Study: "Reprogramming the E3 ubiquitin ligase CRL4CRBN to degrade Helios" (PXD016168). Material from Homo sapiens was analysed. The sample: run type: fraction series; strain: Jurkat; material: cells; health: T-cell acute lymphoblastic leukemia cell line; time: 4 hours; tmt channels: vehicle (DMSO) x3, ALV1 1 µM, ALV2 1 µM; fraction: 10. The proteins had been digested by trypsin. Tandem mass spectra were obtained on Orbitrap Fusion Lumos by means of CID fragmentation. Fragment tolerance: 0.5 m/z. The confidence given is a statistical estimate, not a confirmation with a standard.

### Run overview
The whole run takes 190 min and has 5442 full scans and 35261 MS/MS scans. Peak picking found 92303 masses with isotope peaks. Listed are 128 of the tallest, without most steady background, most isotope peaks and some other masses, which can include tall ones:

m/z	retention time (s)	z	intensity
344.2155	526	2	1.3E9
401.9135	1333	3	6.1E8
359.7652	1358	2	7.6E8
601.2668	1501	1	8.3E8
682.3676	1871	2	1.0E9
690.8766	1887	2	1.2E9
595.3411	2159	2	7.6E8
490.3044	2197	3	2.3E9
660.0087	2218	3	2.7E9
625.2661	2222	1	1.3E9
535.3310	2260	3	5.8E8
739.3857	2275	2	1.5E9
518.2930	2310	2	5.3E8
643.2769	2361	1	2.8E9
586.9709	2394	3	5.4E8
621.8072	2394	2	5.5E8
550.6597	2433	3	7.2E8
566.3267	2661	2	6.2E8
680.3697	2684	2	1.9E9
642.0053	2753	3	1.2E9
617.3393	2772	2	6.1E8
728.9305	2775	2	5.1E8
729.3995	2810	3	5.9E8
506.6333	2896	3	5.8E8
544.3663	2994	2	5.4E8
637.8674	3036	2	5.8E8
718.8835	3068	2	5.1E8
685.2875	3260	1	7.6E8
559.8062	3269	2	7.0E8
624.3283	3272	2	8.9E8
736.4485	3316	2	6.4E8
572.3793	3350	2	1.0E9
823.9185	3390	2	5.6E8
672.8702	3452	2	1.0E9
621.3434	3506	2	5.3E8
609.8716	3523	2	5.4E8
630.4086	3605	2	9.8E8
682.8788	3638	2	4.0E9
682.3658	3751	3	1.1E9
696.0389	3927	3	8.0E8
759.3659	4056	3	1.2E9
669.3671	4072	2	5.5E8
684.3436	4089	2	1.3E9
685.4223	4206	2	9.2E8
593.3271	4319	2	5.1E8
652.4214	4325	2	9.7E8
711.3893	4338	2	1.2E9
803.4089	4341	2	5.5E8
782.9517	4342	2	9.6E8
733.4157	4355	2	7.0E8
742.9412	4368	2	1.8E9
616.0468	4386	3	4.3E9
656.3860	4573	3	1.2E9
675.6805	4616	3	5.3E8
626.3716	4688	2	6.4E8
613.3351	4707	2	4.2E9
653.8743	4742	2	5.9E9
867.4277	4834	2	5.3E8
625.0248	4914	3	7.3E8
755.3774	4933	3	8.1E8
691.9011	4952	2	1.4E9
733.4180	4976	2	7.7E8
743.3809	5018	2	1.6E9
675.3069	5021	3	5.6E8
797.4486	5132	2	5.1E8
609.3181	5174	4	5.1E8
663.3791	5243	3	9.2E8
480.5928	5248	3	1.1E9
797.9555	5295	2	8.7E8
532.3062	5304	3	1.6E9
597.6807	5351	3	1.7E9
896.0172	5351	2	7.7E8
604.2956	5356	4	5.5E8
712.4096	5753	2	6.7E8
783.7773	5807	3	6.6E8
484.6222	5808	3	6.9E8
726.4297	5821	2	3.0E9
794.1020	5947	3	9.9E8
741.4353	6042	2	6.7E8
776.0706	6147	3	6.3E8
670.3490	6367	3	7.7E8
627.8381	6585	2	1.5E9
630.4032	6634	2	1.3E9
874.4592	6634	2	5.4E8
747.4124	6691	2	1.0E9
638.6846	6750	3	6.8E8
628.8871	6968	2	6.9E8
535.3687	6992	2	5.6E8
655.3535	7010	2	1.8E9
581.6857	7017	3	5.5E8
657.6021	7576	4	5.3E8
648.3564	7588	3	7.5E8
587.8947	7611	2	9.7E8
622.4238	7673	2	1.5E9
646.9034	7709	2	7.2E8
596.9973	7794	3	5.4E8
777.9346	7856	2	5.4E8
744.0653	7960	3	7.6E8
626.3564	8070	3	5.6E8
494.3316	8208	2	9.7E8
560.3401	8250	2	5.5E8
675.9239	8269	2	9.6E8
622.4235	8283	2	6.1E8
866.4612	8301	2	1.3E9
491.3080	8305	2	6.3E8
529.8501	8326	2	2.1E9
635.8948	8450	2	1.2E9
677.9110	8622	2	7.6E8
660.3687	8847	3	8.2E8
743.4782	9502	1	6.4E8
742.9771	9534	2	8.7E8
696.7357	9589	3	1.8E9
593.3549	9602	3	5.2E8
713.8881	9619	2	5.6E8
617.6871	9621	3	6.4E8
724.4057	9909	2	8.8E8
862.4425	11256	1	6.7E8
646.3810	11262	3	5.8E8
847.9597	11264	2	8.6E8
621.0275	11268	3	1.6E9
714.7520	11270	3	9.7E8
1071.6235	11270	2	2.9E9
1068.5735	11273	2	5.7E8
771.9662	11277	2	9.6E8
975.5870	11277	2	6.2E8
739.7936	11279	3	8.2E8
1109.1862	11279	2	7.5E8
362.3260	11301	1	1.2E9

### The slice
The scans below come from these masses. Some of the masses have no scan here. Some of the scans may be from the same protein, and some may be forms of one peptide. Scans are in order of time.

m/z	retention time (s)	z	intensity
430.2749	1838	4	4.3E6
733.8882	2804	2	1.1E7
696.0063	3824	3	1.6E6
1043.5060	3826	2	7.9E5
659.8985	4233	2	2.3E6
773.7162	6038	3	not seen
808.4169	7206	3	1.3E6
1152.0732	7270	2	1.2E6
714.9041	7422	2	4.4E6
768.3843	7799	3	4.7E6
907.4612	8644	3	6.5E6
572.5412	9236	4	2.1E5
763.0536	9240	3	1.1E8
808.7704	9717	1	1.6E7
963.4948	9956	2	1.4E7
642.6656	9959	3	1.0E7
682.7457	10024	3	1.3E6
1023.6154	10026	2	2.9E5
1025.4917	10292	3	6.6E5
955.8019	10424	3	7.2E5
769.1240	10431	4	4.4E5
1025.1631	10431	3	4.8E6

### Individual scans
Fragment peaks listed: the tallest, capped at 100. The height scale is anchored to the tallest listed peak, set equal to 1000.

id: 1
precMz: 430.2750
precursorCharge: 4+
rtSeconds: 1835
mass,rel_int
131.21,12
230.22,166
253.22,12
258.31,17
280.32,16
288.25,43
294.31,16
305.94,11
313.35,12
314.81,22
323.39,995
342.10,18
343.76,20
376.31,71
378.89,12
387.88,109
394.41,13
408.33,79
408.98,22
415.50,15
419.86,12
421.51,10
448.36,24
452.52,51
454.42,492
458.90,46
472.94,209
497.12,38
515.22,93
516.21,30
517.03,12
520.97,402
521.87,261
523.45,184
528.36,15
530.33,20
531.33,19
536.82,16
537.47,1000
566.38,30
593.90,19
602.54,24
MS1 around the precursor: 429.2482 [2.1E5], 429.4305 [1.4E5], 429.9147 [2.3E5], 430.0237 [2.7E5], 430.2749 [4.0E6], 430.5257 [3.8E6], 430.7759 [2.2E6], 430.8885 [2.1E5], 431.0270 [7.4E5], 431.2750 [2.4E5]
Annotated peaks:
mz,ion
323.39,y3^2
376.31,y1
387.88,y4^2
408.33,b3^2
452.52,y5^2
472.94,b4^2
515.22,y2-NH3
516.21,y2-NH3+i
537.47,b5^2
566.38,y7^2
Candidate: (+229.16)-K(+229.16)VEEELRK(+229.16)
How sure: firm
From: General transcription factor 3C polypeptide 5 (GTF3C5, Q9Y5Q8)

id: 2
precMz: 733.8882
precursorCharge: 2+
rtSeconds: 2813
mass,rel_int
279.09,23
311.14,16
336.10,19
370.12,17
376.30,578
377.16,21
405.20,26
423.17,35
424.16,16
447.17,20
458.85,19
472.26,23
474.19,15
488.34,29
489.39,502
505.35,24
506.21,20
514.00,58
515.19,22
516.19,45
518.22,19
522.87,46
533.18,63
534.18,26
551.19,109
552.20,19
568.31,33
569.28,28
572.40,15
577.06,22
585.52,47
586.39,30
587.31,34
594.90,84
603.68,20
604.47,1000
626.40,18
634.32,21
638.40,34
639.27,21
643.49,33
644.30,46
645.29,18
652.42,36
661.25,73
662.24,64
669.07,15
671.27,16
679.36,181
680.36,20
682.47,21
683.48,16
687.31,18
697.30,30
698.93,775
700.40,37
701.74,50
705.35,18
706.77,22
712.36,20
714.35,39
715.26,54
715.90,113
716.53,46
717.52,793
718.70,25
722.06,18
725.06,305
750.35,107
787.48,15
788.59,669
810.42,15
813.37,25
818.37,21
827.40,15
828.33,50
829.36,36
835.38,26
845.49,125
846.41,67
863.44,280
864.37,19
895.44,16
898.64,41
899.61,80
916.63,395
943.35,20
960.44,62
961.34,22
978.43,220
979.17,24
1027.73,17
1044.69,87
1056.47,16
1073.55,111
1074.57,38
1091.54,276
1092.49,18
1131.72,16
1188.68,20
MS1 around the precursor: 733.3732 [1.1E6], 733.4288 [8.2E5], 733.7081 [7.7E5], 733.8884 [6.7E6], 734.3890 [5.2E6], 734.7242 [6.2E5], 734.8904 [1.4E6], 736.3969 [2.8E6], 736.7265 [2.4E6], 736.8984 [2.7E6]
Annotated peaks:
mz,ion
279.09,b2
376.30,y1
377.16,y1+i
405.20,b4-H2O
423.17,b4
489.39,y2
522.87,y7^2
533.18,b5-H2O
551.19,b5
552.20,b5+i
594.90,y9^2
604.47,y3
652.42,y10^2
661.25,b6-H2O
679.36,b6
680.36,b6+i
717.52,y4
718.70,y4+i
725.06,parent-H2O^2
750.35,b7
788.59,y5
845.49,b8-H2O
863.44,b8
864.37,b8+i
898.64,y6-H2O
899.61,y6-NH3
916.63,y6
960.44,b9-H2O
978.43,b9
1044.69,y7
1073.55,b10-H2O
1091.54,b10
1092.49,b10+i
Candidate: YDGSQQALDLK(+229.16)
How sure: firm
From: Nuclear RNA export factor 1 (NXF1, Q9UBU9)

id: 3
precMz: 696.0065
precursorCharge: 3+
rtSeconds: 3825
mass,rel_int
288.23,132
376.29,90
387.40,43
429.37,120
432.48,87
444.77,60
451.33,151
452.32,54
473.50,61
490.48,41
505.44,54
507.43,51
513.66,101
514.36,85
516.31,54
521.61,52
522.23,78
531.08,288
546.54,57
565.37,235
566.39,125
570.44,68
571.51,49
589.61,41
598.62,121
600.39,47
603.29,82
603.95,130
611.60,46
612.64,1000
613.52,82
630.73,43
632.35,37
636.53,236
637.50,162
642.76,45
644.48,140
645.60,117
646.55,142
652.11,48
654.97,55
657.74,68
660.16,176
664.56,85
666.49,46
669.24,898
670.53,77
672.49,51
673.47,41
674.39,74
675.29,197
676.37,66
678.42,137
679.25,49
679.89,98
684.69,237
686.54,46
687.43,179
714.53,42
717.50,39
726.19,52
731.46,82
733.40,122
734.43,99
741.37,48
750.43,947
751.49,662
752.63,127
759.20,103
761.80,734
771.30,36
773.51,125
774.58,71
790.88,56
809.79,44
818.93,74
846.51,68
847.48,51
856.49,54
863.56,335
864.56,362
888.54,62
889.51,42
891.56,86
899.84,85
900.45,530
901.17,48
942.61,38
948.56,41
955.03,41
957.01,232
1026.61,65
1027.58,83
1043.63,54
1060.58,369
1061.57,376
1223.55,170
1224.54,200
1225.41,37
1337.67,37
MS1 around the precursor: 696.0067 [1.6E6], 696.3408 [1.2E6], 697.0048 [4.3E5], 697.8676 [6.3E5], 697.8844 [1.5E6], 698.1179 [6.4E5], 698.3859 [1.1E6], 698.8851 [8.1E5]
Annotated peaks:
mz,ion
288.23,y2
429.37,b2
432.48,y7^2
451.33,y3
452.32,y3+i
516.31,b3
531.08,b8^2
565.37,y4
603.29,b9-H2O^2
612.64,b9^2
636.53,y5
644.48,b4
669.24,b10^2
733.40,y6-NH3
750.43,y6
761.80,b12^2
773.51,b5
774.58,b5+i
846.51,y7-NH3
863.56,y7
888.54,b6
889.51,b6+i
899.84,b14^2
1026.61,y8
1060.58,b8
1223.55,b9
Candidate: (+229.16)-AQSQEDGDYINANYIR
How sure: firm
From: Tyrosine-protein phosphatase non-receptor type 7 (PTPN7, P35236)

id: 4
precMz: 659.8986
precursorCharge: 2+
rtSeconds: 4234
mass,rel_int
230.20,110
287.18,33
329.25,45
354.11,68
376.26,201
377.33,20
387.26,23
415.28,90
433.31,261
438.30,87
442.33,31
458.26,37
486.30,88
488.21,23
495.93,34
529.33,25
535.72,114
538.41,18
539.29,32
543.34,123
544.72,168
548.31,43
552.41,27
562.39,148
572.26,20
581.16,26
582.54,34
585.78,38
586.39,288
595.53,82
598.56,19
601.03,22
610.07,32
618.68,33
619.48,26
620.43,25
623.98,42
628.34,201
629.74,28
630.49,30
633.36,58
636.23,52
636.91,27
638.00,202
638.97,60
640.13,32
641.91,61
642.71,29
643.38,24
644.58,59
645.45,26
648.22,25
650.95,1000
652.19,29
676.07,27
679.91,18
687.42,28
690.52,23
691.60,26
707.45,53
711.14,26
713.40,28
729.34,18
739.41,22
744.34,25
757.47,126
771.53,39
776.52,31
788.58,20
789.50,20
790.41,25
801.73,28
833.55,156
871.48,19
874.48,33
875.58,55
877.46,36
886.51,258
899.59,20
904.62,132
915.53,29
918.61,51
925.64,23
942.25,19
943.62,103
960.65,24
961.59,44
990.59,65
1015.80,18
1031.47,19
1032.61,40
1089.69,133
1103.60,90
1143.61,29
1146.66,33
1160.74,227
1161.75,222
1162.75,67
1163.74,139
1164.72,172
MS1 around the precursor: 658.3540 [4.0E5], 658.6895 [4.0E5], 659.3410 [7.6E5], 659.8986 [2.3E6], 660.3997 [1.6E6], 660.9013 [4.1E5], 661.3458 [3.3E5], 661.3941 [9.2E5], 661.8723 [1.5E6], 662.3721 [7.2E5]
Annotated peaks:
mz,ion
287.18,b1
376.26,y1
377.33,y1+i
387.26,a2
415.28,b2
458.26,a3
486.30,b3
543.34,b4
562.39,y2
650.95,parent-H2O^2
739.41,b6-H2O
757.47,b6
776.52,y4
833.55,y5
886.51,y6-H2O
904.62,y6
915.53,a7
943.62,b7
1032.61,y7
Candidate: (+229.16)-GQAGLTWK(+229.16)
How sure: firm
From: MRN complex-interacting protein (MRNIP, Q6NTE8)

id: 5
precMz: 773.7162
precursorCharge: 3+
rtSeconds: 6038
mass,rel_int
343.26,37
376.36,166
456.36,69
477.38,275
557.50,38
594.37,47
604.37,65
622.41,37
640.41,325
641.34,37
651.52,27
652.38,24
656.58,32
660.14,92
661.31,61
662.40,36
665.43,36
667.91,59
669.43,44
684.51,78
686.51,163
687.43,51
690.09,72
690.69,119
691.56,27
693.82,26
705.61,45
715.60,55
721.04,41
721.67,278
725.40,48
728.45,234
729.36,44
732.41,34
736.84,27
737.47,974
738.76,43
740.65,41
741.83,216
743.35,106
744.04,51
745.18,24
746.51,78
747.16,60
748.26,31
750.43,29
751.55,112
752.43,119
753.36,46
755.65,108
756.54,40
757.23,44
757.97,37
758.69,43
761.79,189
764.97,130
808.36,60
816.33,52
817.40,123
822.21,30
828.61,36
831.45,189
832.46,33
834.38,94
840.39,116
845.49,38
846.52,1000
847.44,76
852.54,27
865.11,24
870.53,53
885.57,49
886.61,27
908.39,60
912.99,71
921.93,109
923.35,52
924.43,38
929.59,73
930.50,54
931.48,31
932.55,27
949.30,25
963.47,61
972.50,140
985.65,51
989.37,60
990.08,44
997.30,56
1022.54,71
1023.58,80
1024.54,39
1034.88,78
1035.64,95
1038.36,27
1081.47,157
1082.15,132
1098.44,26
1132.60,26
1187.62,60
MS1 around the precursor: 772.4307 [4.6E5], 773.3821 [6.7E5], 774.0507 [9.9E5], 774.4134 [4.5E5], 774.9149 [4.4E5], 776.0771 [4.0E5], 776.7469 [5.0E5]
Annotated peaks:
mz,ion
343.26,b1
376.36,y1
456.36,b2
477.38,y2
557.50,b3
622.41,y3-H2O
640.41,y3
641.34,y3+i
686.51,b4
687.43,b4+i
728.45,y10-H2O^2
737.47,y10^2
751.55,y4-H2O
752.43,y4-NH3
753.36,y4-NH3+i
817.40,y11^2
831.45,b12-H2O^2
840.39,b12^2
846.52,b5
847.44,b5+i
852.54,y5-H2O
870.53,y5
921.93,b13^2
972.50,b14^2
985.65,y6
1132.60,y7
1187.62,b8
Candidate: (+229.16)-LLTEC(+57.02)PPM(+15.99)M(+15.99)DTEYTK(+229.16)
How sure: firm
From: Exportin-2 (CSE1L, P55060)

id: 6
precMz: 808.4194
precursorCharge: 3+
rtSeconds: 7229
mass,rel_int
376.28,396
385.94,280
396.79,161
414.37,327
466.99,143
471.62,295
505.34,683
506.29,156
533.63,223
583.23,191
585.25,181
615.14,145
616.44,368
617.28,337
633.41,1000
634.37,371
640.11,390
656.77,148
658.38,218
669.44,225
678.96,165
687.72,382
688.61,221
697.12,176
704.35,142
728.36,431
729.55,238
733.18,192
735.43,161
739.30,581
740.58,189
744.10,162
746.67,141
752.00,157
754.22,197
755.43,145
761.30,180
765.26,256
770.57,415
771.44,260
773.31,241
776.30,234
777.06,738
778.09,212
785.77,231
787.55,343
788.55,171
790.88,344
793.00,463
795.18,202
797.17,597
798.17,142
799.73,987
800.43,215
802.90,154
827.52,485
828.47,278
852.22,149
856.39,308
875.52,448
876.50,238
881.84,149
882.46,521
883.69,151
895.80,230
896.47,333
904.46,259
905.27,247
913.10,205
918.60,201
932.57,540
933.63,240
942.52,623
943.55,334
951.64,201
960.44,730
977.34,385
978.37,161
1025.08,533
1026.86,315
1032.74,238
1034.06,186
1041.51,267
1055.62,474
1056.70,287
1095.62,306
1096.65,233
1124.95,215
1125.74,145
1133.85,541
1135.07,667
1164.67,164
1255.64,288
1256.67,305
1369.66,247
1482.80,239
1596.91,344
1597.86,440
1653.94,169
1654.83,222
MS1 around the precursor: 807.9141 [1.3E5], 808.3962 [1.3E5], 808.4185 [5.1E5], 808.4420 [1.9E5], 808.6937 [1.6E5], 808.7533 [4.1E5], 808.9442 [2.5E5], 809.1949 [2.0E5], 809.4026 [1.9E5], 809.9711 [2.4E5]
Annotated peaks:
mz,ion
376.28,y1
385.94,y4^2
414.37,y5^2
505.34,y2
506.29,y2+i
633.41,y3
634.37,y3+i
728.36,b4
729.55,b4+i
746.67,y10^2
770.57,y4
771.44,y4+i
827.52,y5
828.47,y5+i
875.52,b5
876.50,b5+i
913.10,y13^2
932.57,b6
933.63,b6+i
942.52,y6
943.55,y6+i
960.44,b14^2
977.34,y14^2
1055.62,y7
1056.70,y7+i
1095.62,b7
1096.65,b7+i
1255.64,b8
1596.91,b11
1653.94,b12
Candidate: (+229.16)-LQQEFGYC(+57.02)ILDGHQEK(+229.16)
How sure: firm
From: DNA topoisomerase I, mitochondrial (TOP1MT, Q969P6)

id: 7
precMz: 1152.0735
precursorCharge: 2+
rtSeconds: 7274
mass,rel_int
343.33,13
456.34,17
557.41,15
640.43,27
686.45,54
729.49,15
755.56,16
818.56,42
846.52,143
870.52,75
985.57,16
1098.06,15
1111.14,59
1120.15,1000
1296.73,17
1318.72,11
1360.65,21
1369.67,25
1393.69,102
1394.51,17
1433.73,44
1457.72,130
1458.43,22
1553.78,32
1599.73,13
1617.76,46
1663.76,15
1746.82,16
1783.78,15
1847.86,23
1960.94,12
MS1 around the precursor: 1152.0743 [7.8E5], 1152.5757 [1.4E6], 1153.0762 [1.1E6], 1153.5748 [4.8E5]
Against scan 5, this peptide measures about 15.99 Da lighter. The peaks in common include scan 5's b1, b2, b3, b4, b5, y3, y5 and y6.
Annotated peaks:
mz,ion
343.33,b1
456.34,b2
557.41,b3
640.43,y3
686.45,b4
818.56,a5
846.52,b5
870.52,y5
985.57,y6
1318.72,b9
1360.65,y9
1433.73,b10
1457.72,y10
1599.73,y11-H2O
1617.76,y11
1663.76,b12
1746.82,y12
1847.86,y13
1960.94,y14
Candidate: (+229.16)-LLTEC(+57.02)PPM(+15.99)MDTEYTK(+229.16)
How sure: tentative
Lower-ranked matches: (+229.16)-LLTEC(+57.02)PPMM(+15.99)DTEYTK(+229.16), tentative
From: Exportin-2 (CSE1L, P55060)

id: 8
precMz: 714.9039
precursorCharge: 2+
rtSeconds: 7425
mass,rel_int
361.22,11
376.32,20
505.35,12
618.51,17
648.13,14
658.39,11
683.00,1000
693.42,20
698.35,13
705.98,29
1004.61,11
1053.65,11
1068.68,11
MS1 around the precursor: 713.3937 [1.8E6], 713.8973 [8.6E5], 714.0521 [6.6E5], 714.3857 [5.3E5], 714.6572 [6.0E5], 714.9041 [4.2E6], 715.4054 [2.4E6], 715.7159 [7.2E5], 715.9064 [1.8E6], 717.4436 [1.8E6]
Annotated peaks:
mz,ion
361.22,b1
376.32,y1
505.35,y2
618.51,y3
705.98,parent-H2O^2
1053.65,b7
Candidate: (+229.16)-MFGM(+15.99)VLEK(+229.16)
How sure: good
From: Exportin-2 (CSE1L, P55060)

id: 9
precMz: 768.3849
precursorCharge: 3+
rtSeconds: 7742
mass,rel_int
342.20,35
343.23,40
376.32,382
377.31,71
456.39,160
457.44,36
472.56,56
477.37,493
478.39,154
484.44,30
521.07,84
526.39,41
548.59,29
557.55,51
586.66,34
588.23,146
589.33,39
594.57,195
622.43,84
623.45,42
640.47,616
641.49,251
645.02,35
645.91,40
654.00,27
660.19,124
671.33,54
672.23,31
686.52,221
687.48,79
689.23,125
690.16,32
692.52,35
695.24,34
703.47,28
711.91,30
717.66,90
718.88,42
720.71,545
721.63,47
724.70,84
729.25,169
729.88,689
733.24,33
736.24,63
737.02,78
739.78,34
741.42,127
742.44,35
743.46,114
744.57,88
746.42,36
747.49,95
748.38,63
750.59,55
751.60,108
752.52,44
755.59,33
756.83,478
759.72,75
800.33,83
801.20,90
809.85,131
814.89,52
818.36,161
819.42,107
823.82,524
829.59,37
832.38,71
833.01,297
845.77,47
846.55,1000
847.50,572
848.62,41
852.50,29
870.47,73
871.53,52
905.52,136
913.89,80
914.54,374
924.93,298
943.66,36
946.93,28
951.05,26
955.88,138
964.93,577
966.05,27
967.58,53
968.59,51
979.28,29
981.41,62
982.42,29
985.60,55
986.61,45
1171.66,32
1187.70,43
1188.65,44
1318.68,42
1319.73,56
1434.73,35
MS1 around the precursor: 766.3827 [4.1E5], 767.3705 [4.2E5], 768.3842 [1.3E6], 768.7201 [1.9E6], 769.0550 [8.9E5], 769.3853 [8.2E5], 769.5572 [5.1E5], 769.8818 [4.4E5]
Compared with scan 5, this peptide measures about 15.99 Da lighter. The peaks in common include that scan's b4, b5, b8, y1, y2, y3, y5 and y6. Shifted by that mass, divided by the ion's charge: scan 5's b14^2 to 964.93, y10^2 to 729.25, y11^2 to 809.85.
Annotated peaks:
mz,ion
343.23,b1
376.32,y1
377.31,y1+i
456.39,b2
457.44,b2+i
477.37,y2
478.39,y2+i
521.07,b7^2
557.55,b3
594.57,b8^2
622.43,y3-H2O
640.47,y3
641.49,y3+i
660.19,b9^2
686.52,b4
687.48,b4+i
717.66,b10^2
729.25,y10^2
809.85,y11^2
846.55,b5
847.50,b5+i
852.50,y5-H2O
870.47,y5
871.53,y5+i
943.66,b6
964.93,b14^2
967.58,y6-H2O
985.60,y6
1187.70,b8
1318.68,b9
Candidate: (+229.16)-LLTEC(+57.02)PPM(+15.99)MDTEYTK(+229.16)
How sure: fair
Lower-ranked matches: (+229.16)-LLTEC(+57.02)PPMM(+15.99)DTEYTK(+229.16), speculative
From: Exportin-2 (CSE1L, P55060)

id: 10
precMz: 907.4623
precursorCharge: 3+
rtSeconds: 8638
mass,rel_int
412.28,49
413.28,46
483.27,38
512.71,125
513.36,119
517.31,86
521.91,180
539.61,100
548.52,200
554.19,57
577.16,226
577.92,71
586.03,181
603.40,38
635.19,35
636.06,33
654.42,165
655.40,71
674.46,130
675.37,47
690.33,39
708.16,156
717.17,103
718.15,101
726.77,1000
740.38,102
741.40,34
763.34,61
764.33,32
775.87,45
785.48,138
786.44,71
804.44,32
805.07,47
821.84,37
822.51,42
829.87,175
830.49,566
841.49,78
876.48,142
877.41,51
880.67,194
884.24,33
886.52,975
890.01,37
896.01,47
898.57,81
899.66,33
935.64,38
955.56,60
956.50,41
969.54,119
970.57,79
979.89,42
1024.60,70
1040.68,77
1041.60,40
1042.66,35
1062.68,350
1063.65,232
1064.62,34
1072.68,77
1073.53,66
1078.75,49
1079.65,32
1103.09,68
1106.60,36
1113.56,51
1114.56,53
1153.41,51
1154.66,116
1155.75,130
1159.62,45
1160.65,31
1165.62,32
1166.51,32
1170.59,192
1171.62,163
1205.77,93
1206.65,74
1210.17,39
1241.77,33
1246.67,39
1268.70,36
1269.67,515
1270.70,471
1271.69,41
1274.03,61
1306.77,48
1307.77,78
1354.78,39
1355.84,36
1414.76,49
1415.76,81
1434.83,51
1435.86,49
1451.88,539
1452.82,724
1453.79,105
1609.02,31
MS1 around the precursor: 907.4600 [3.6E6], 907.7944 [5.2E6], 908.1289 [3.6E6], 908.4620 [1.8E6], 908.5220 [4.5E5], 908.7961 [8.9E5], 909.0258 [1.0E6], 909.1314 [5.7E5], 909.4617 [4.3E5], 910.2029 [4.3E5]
Annotated peaks:
mz,ion
517.31,y4
521.91,b7^2
586.03,b9^2
654.42,y5
655.40,y5+i
726.77,y13^2
740.38,b4
741.40,b4+i
785.48,y6
786.44,y6+i
804.44,y15^2
841.49,b5
876.48,b15^2
898.57,y7
899.66,y7+i
955.56,b6
956.50,b6+i
969.54,y8
970.57,y8+i
1040.68,y9
1041.60,y9+i
1072.68,y20^2
1113.56,b8
1154.66,y10
1170.59,b9
1171.62,b9+i
1269.67,b10
1270.70,b10+i
1354.78,y12
1355.84,y12+i
1434.83,y13-NH3
1435.86,y13-NH3+i
1451.88,y13
Candidate: (+229.16)-M(+15.99)AEYTNSAGVPSLNAALMHTLQR
How sure: firm
From: Golgi SNAP receptor complex member 1 (GOSR1, O95249)

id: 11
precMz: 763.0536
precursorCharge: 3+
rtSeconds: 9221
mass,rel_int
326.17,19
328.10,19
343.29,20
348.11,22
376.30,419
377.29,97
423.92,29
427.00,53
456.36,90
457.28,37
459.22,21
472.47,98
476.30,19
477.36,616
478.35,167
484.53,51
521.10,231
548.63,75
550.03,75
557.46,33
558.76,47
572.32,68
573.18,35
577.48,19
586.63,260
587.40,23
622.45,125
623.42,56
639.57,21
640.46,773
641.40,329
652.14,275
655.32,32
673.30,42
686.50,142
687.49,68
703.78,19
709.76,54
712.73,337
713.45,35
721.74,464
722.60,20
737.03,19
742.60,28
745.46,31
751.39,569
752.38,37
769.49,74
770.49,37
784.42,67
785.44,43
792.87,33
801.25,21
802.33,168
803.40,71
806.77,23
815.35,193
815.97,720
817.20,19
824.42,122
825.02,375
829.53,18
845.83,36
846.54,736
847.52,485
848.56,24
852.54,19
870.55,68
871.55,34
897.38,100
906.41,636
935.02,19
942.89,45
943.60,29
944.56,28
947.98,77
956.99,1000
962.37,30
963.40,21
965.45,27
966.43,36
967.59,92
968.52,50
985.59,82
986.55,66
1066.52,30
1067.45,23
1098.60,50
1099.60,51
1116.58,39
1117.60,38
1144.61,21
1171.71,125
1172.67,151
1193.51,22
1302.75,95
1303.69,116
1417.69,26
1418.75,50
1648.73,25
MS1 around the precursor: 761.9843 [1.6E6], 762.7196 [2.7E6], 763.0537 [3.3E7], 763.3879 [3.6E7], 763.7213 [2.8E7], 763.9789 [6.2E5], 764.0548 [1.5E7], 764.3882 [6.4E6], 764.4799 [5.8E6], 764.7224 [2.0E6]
Compared with scan 5, the neutral mass is about 31.99 Da lighter. Recurring here: that scan's b3, b4, b5, y1, y2, y3, y5 and y6. Shifted by that mass, divided by the ion's charge: scan 5's b12^2 to 824.42, b13^2 to 906.41, y10^2 to 721.74.
Annotated peaks:
mz,ion
343.29,b1
376.30,y1
377.29,y1+i
456.36,b2
457.28,b2+i
472.47,b6^2
477.36,y2
478.35,y2+i
521.10,b7^2
557.46,b3
558.76,y7^2
586.63,b8^2
622.45,y3-H2O
640.46,y3
641.40,y3+i
652.14,b9^2
686.50,b4
687.49,b4+i
721.74,y10^2
769.49,y4
770.49,y4+i
815.35,b12-H2O^2
824.42,b12^2
846.54,b5
847.52,b5+i
870.55,y5
871.55,y5+i
897.38,b13-H2O^2 or b13-NH3^2
906.41,b13^2
943.60,b6
967.59,y6-H2O
985.59,y6
1098.60,y7-H2O
1099.60,y7-NH3
1116.58,y7
1171.71,b8
1302.75,b9
1417.69,b10
Candidate: (+229.16)-LLTEC(+57.02)PPMMDTEYTK(+229.16)
How sure: firm
From: Exportin-2 (CSE1L, P55060)

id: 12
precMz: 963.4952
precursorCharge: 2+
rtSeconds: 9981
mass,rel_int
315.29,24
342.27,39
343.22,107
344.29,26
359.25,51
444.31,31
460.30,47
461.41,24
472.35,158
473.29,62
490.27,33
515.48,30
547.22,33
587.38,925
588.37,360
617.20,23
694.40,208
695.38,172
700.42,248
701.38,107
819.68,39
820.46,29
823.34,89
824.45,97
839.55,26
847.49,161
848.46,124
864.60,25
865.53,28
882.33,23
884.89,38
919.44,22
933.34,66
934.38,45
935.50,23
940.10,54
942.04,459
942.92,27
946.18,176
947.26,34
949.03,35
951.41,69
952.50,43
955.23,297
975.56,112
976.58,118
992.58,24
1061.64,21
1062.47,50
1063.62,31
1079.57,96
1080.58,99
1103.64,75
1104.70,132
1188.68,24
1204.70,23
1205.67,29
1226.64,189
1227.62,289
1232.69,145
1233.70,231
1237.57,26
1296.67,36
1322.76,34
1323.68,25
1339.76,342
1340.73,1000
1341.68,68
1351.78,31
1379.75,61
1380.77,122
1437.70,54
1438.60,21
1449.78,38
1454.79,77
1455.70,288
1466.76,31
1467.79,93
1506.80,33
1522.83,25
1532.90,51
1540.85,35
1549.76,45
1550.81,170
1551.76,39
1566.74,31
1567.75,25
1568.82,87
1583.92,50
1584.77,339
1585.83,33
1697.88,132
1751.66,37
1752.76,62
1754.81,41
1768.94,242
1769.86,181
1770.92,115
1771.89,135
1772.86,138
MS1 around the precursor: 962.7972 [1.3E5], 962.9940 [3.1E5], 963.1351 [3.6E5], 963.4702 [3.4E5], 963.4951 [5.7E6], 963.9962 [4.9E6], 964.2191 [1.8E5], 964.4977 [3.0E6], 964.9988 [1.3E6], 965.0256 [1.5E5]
Annotated peaks:
mz,ion
315.29,a1
342.27,y3-NH3
343.22,b1
359.25,y3
444.31,a2
460.30,y4
472.35,b2
473.29,b2+i
547.22,y5
587.38,b3
588.37,b3+i
694.40,y6
700.42,b4
701.38,b4+i
823.34,y7
847.49,b5
951.41,y8
952.50,y8+i
975.56,b6
1061.64,y9-H2O
1062.47,y9-NH3
1063.62,y9-NH3+i
1079.57,y9
1103.64,b7
1204.70,a8
1226.64,y10
1232.69,b8
1322.76,y11-NH3
1323.68,y11-NH3+i
1339.76,y11
1351.78,a9
1379.75,b9
1437.70,y12-NH3
1438.60,y12-NH3+i
1449.78,b10-NH3
1454.79,y12
1466.76,b10
1549.76,b11-H2O
1550.81,b11-NH3
1551.76,b11-NH3+i
1566.74,y13-NH3
1583.92,y13
Candidate: (+229.16)-LEDIFQQEFSTPSR
How sure: firm
From: Sentrin-specific protease 3 (SENP3, Q9H4L4)

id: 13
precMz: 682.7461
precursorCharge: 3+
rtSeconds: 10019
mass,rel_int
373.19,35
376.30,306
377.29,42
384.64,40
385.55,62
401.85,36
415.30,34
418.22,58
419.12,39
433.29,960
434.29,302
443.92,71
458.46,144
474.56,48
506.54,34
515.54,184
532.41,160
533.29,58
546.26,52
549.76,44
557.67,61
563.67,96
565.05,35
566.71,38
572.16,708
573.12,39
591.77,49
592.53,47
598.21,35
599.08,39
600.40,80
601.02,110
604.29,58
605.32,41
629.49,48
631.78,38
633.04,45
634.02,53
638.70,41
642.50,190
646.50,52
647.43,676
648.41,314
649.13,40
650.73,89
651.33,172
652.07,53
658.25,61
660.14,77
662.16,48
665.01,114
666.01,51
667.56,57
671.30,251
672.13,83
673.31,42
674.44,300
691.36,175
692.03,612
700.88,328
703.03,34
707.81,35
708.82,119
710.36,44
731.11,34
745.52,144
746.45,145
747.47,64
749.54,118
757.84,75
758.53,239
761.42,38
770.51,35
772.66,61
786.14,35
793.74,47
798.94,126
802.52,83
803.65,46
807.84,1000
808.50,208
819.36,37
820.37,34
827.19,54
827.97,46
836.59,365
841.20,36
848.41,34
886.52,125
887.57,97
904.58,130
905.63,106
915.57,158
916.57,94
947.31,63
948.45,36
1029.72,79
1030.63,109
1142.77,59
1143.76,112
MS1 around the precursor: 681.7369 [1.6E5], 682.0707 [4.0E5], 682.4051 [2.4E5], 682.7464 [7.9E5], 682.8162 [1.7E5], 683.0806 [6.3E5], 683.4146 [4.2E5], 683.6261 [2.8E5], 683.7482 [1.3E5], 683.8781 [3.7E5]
Annotated peaks:
mz,ion
376.30,y1
377.29,y1+i
433.29,y2
434.29,y2+i
458.46,b7^2
515.54,b8^2
532.41,y3
533.29,y3+i
572.16,b9^2
600.40,b10^2
646.50,b4
647.43,y4
648.41,y4+i
651.33,y11^2 or b11^2
700.88,y12^2 or b12^2
745.52,b5
746.45,y5
747.47,y5+i
802.52,b6
803.65,b6+i
807.84,b14^2
886.52,y7-H2O
904.58,y7
915.57,b7
916.57,b7+i
1029.72,b8
1142.77,b9
Candidate: (+229.16)-ITTTVGLNIGTVDVGK(+229.16)
How sure: firm
From: ADP-ribosylation factor-related protein 1 (ARFRP1, Q13795)

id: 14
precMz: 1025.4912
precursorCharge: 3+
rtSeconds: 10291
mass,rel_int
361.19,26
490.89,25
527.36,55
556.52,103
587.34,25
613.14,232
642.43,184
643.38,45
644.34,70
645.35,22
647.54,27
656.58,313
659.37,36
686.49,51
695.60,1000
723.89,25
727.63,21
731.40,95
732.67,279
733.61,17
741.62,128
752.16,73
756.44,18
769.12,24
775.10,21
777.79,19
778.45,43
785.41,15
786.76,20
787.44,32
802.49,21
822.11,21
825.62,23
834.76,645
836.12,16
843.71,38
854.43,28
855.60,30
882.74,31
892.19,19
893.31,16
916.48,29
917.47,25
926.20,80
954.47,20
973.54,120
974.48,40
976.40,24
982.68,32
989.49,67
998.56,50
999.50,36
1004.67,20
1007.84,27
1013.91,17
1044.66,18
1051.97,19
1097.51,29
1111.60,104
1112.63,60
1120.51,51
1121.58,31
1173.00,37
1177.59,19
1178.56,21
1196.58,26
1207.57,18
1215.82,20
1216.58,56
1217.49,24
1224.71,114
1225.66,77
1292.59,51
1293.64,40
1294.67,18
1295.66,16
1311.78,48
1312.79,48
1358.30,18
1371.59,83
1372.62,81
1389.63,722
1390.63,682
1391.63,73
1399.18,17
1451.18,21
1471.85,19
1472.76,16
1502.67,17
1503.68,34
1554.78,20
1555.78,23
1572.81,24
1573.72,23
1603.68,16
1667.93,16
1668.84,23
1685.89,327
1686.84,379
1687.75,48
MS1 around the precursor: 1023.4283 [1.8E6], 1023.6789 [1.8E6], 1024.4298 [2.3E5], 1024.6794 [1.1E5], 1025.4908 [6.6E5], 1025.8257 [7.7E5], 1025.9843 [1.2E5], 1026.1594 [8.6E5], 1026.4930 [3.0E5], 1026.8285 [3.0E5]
Annotated peaks:
mz,ion
361.19,y3
527.36,b3
556.52,b9^2
587.34,y5
613.14,b10^2
642.43,b4
643.38,b4+i
644.34,y6
645.35,y6+i
656.58,b11^2
695.60,y14^2
731.40,y7
802.49,y16^2
834.76,b14-H2O^2
854.43,b6
916.48,y9
926.20,y18^2
973.54,y10
974.48,y10+i
982.68,y19^2
998.56,b8
999.50,b8+i
1111.60,b9
1112.63,b9+i
1120.51,y11
1121.58,y11+i
1177.59,y12
1224.71,b10
1225.66,b10+i
1292.59,y13
1293.64,y13+i
1311.78,b11
1312.79,b11+i
1371.59,y14-H2O
1372.62,y14-H2O+i
1389.63,y14
1390.63,y14+i
1572.81,b13
1573.72,b13+i
1685.89,b14
1686.84,b14+i
Candidate: (+229.16)-SPLDPDSGLLSC(+57.02)TLPN(+0.98)GFGGQSGPEGER
How sure: good
From: Sentrin-specific protease 3 (SENP3, Q9H4L4)

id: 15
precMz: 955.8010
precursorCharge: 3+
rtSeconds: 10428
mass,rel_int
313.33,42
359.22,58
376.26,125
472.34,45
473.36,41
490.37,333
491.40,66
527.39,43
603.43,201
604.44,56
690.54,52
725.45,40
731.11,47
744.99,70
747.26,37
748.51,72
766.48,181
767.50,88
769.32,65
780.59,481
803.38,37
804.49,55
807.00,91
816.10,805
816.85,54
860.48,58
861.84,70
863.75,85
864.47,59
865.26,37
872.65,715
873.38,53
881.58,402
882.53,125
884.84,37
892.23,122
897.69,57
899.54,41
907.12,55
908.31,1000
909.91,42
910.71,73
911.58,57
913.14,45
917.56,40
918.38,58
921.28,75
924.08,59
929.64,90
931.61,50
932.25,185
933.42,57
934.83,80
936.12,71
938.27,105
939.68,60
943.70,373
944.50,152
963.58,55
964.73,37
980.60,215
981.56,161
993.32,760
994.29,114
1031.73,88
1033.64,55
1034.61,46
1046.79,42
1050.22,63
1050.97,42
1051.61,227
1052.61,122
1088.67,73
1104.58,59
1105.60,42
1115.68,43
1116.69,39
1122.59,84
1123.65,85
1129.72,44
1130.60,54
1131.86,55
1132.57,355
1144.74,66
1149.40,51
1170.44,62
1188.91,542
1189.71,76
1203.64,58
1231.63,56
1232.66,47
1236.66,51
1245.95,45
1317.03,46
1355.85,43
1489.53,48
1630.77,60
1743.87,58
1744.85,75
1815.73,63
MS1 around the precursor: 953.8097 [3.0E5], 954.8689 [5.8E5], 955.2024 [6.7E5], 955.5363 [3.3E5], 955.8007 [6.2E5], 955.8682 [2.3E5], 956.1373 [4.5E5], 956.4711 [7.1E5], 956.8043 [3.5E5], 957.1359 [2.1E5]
Annotated peaks:
mz,ion
376.26,y1
472.34,y2-H2O
490.37,y2
491.40,y2+i
527.39,b3
603.43,y3
604.44,y3+i
748.51,y4-H2O
766.48,y4
767.50,y4+i
780.59,b12^2
807.00,b13-H2O^2
816.10,b13^2
864.47,y5-NH3
872.65,b14^2
881.58,y5
882.53,y5+i
908.31,b15^2
934.83,b16-H2O^2 or b16-NH3^2
943.70,b16^2
963.58,y6-NH3
964.73,y6-NH3+i
980.60,y6
981.56,y6+i
993.32,b17^2
1033.64,y7-H2O
1051.61,y7
1052.61,y7+i
1122.59,y8
1188.91,b20^2
1630.77,b13
1743.87,b14
1744.85,b14+i
Candidate: (+229.16)-EPAC(+57.02)DDPDTEQ(+0.98)AALAAVDYINK(+229.16)
How sure: speculative
From: Alpha-2-HS-glycoprotein (AHSG, P12763, Bos taurus), a common contaminant, if the peptide is right

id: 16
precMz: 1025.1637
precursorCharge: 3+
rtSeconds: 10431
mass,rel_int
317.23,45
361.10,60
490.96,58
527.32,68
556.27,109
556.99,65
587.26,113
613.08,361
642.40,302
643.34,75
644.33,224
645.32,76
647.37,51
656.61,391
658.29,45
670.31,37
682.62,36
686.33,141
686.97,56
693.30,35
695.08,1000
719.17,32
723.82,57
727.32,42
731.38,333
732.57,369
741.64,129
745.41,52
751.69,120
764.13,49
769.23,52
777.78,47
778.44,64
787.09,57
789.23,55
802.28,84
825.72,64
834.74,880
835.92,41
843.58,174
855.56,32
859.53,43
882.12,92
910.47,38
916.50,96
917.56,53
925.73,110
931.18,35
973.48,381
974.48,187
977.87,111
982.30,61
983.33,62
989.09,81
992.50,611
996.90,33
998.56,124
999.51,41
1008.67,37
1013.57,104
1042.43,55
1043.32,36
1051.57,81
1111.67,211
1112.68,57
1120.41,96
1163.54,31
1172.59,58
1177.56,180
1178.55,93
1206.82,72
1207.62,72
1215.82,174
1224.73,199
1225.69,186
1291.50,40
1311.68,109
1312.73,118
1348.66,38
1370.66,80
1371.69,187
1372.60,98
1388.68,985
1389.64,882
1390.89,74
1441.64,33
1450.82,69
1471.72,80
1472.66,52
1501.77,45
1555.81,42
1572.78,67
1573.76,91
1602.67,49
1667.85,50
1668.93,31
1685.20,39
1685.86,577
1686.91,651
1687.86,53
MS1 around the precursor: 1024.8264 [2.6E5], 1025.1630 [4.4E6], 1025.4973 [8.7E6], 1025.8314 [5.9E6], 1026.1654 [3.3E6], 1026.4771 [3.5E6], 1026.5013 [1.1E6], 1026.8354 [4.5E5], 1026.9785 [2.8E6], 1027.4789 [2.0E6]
Against scan 14, the neutral mass is about 0.98 Da lighter. Shared peaks include that scan's y6, y7, y9, y10, y11, y12, y16^2 and y18^2.
Annotated peaks:
mz,ion
317.23,b1
527.32,b3
587.26,y5
613.08,b10^2
642.40,b4
643.34,b4+i
644.33,y6
645.32,y6+i
656.61,b11^2
695.08,y14^2
731.38,y7
751.69,y15^2
802.28,y16^2
834.74,b14-H2O^2
843.58,b14^2
859.53,y8
882.12,y17^2
916.50,y9
917.56,y9+i
925.73,y18^2
973.48,y10
974.48,y10+i
977.87,b17^2
998.56,b8
999.51,b8+i
1111.67,b9
1112.68,b9+i
1120.41,y11
1177.56,y12
1178.55,y12+i
1215.82,b22^2
1224.73,b10
1225.69,b10+i
1311.68,b11
1388.68,y14
1389.64,y14+i
1471.72,b12
1472.66,b12+i
1501.77,y15
1572.78,b13
1667.85,b14-H2O
1668.93,b14-H2O+i
1685.86,b14
1686.91,b14+i
Candidate: (+229.16)-SPLDPDSGLLSC(+57.02)TLPNGFGGQSGPEGER
How sure: firm
From: Sentrin-specific protease 3 (SENP3, Q9H4L4)

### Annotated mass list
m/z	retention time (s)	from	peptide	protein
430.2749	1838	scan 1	(+229.16)-K(+229.16)VEEELRK(+229.16)	GTF3C5
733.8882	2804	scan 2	YDGSQQALDLK(+229.16)	NXF1
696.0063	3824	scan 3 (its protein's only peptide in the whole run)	(+229.16)-AQSQEDGDYINANYIR	PTPN7 (rests on one peptide)
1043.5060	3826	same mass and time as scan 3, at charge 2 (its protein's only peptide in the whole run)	(+229.16)-AQSQEDGDYINANYIR	PTPN7 (rests on one peptide)
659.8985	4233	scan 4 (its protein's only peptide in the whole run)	(+229.16)-GQAGLTWK(+229.16)	MRNIP (rests on one peptide)
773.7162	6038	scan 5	(+229.16)-LLTEC(+57.02)PPM(+15.99)M(+15.99)DTEYTK(+229.16)	CSE1L
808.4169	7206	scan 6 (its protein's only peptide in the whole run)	(+229.16)-LQQEFGYC(+57.02)ILDGHQEK(+229.16)	TOP1MT (rests on one peptide)
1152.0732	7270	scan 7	(+229.16)-LLTEC(+57.02)PPM(+15.99)MDTEYTK(+229.16) (site uncertain)	CSE1L
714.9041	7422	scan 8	(+229.16)-MFGM(+15.99)VLEK(+229.16)	CSE1L
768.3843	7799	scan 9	(+229.16)-LLTEC(+57.02)PPM(+15.99)MDTEYTK(+229.16) (site uncertain)	CSE1L
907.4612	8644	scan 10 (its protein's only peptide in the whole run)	(+229.16)-M(+15.99)AEYTNSAGVPSLNAALMHTLQR	GOSR1 (rests on one peptide)
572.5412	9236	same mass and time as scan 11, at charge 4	(+229.16)-LLTEC(+57.02)PPMMDTEYTK(+229.16)	CSE1L
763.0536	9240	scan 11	(+229.16)-LLTEC(+57.02)PPMMDTEYTK(+229.16)	CSE1L
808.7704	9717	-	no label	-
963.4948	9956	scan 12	(+229.16)-LEDIFQQEFSTPSR	SENP3
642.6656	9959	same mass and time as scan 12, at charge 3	(+229.16)-LEDIFQQEFSTPSR	SENP3
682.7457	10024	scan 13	(+229.16)-ITTTVGLNIGTVDVGK(+229.16)	ARFRP1
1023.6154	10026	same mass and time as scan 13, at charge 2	(+229.16)-ITTTVGLNIGTVDVGK(+229.16)	ARFRP1
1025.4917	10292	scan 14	(+229.16)-SPLDPDSGLLSC(+57.02)TLPN(+0.98)GFGGQSGPEGER	SENP3
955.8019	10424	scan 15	(+229.16)-EPAC(+57.02)DDPDTEQ(+0.98)AALAAVDYINK(+229.16) (only a guess)	AHSG of Bos taurus, a contaminant, if the peptide is right
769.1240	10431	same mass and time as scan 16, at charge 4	(+229.16)-SPLDPDSGLLSC(+57.02)TLPNGFGGQSGPEGER	SENP3
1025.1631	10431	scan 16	(+229.16)-SPLDPDSGLLSC(+57.02)TLPNGFGGQSGPEGER	SENP3

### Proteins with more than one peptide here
- Scans 5, 7, 8, 9 and 11: 2 peptides of Exportin-2 (CSE1L, P55060). These scans cover residues 817-824 and 849-863 of its 971 residues.
- Scans 12, 14 and 16: 2 peptides of Sentrin-specific protease 3 (SENP3, Q9H4L4). These scans cover residues 232-259 and 343-356 of its 574 residues.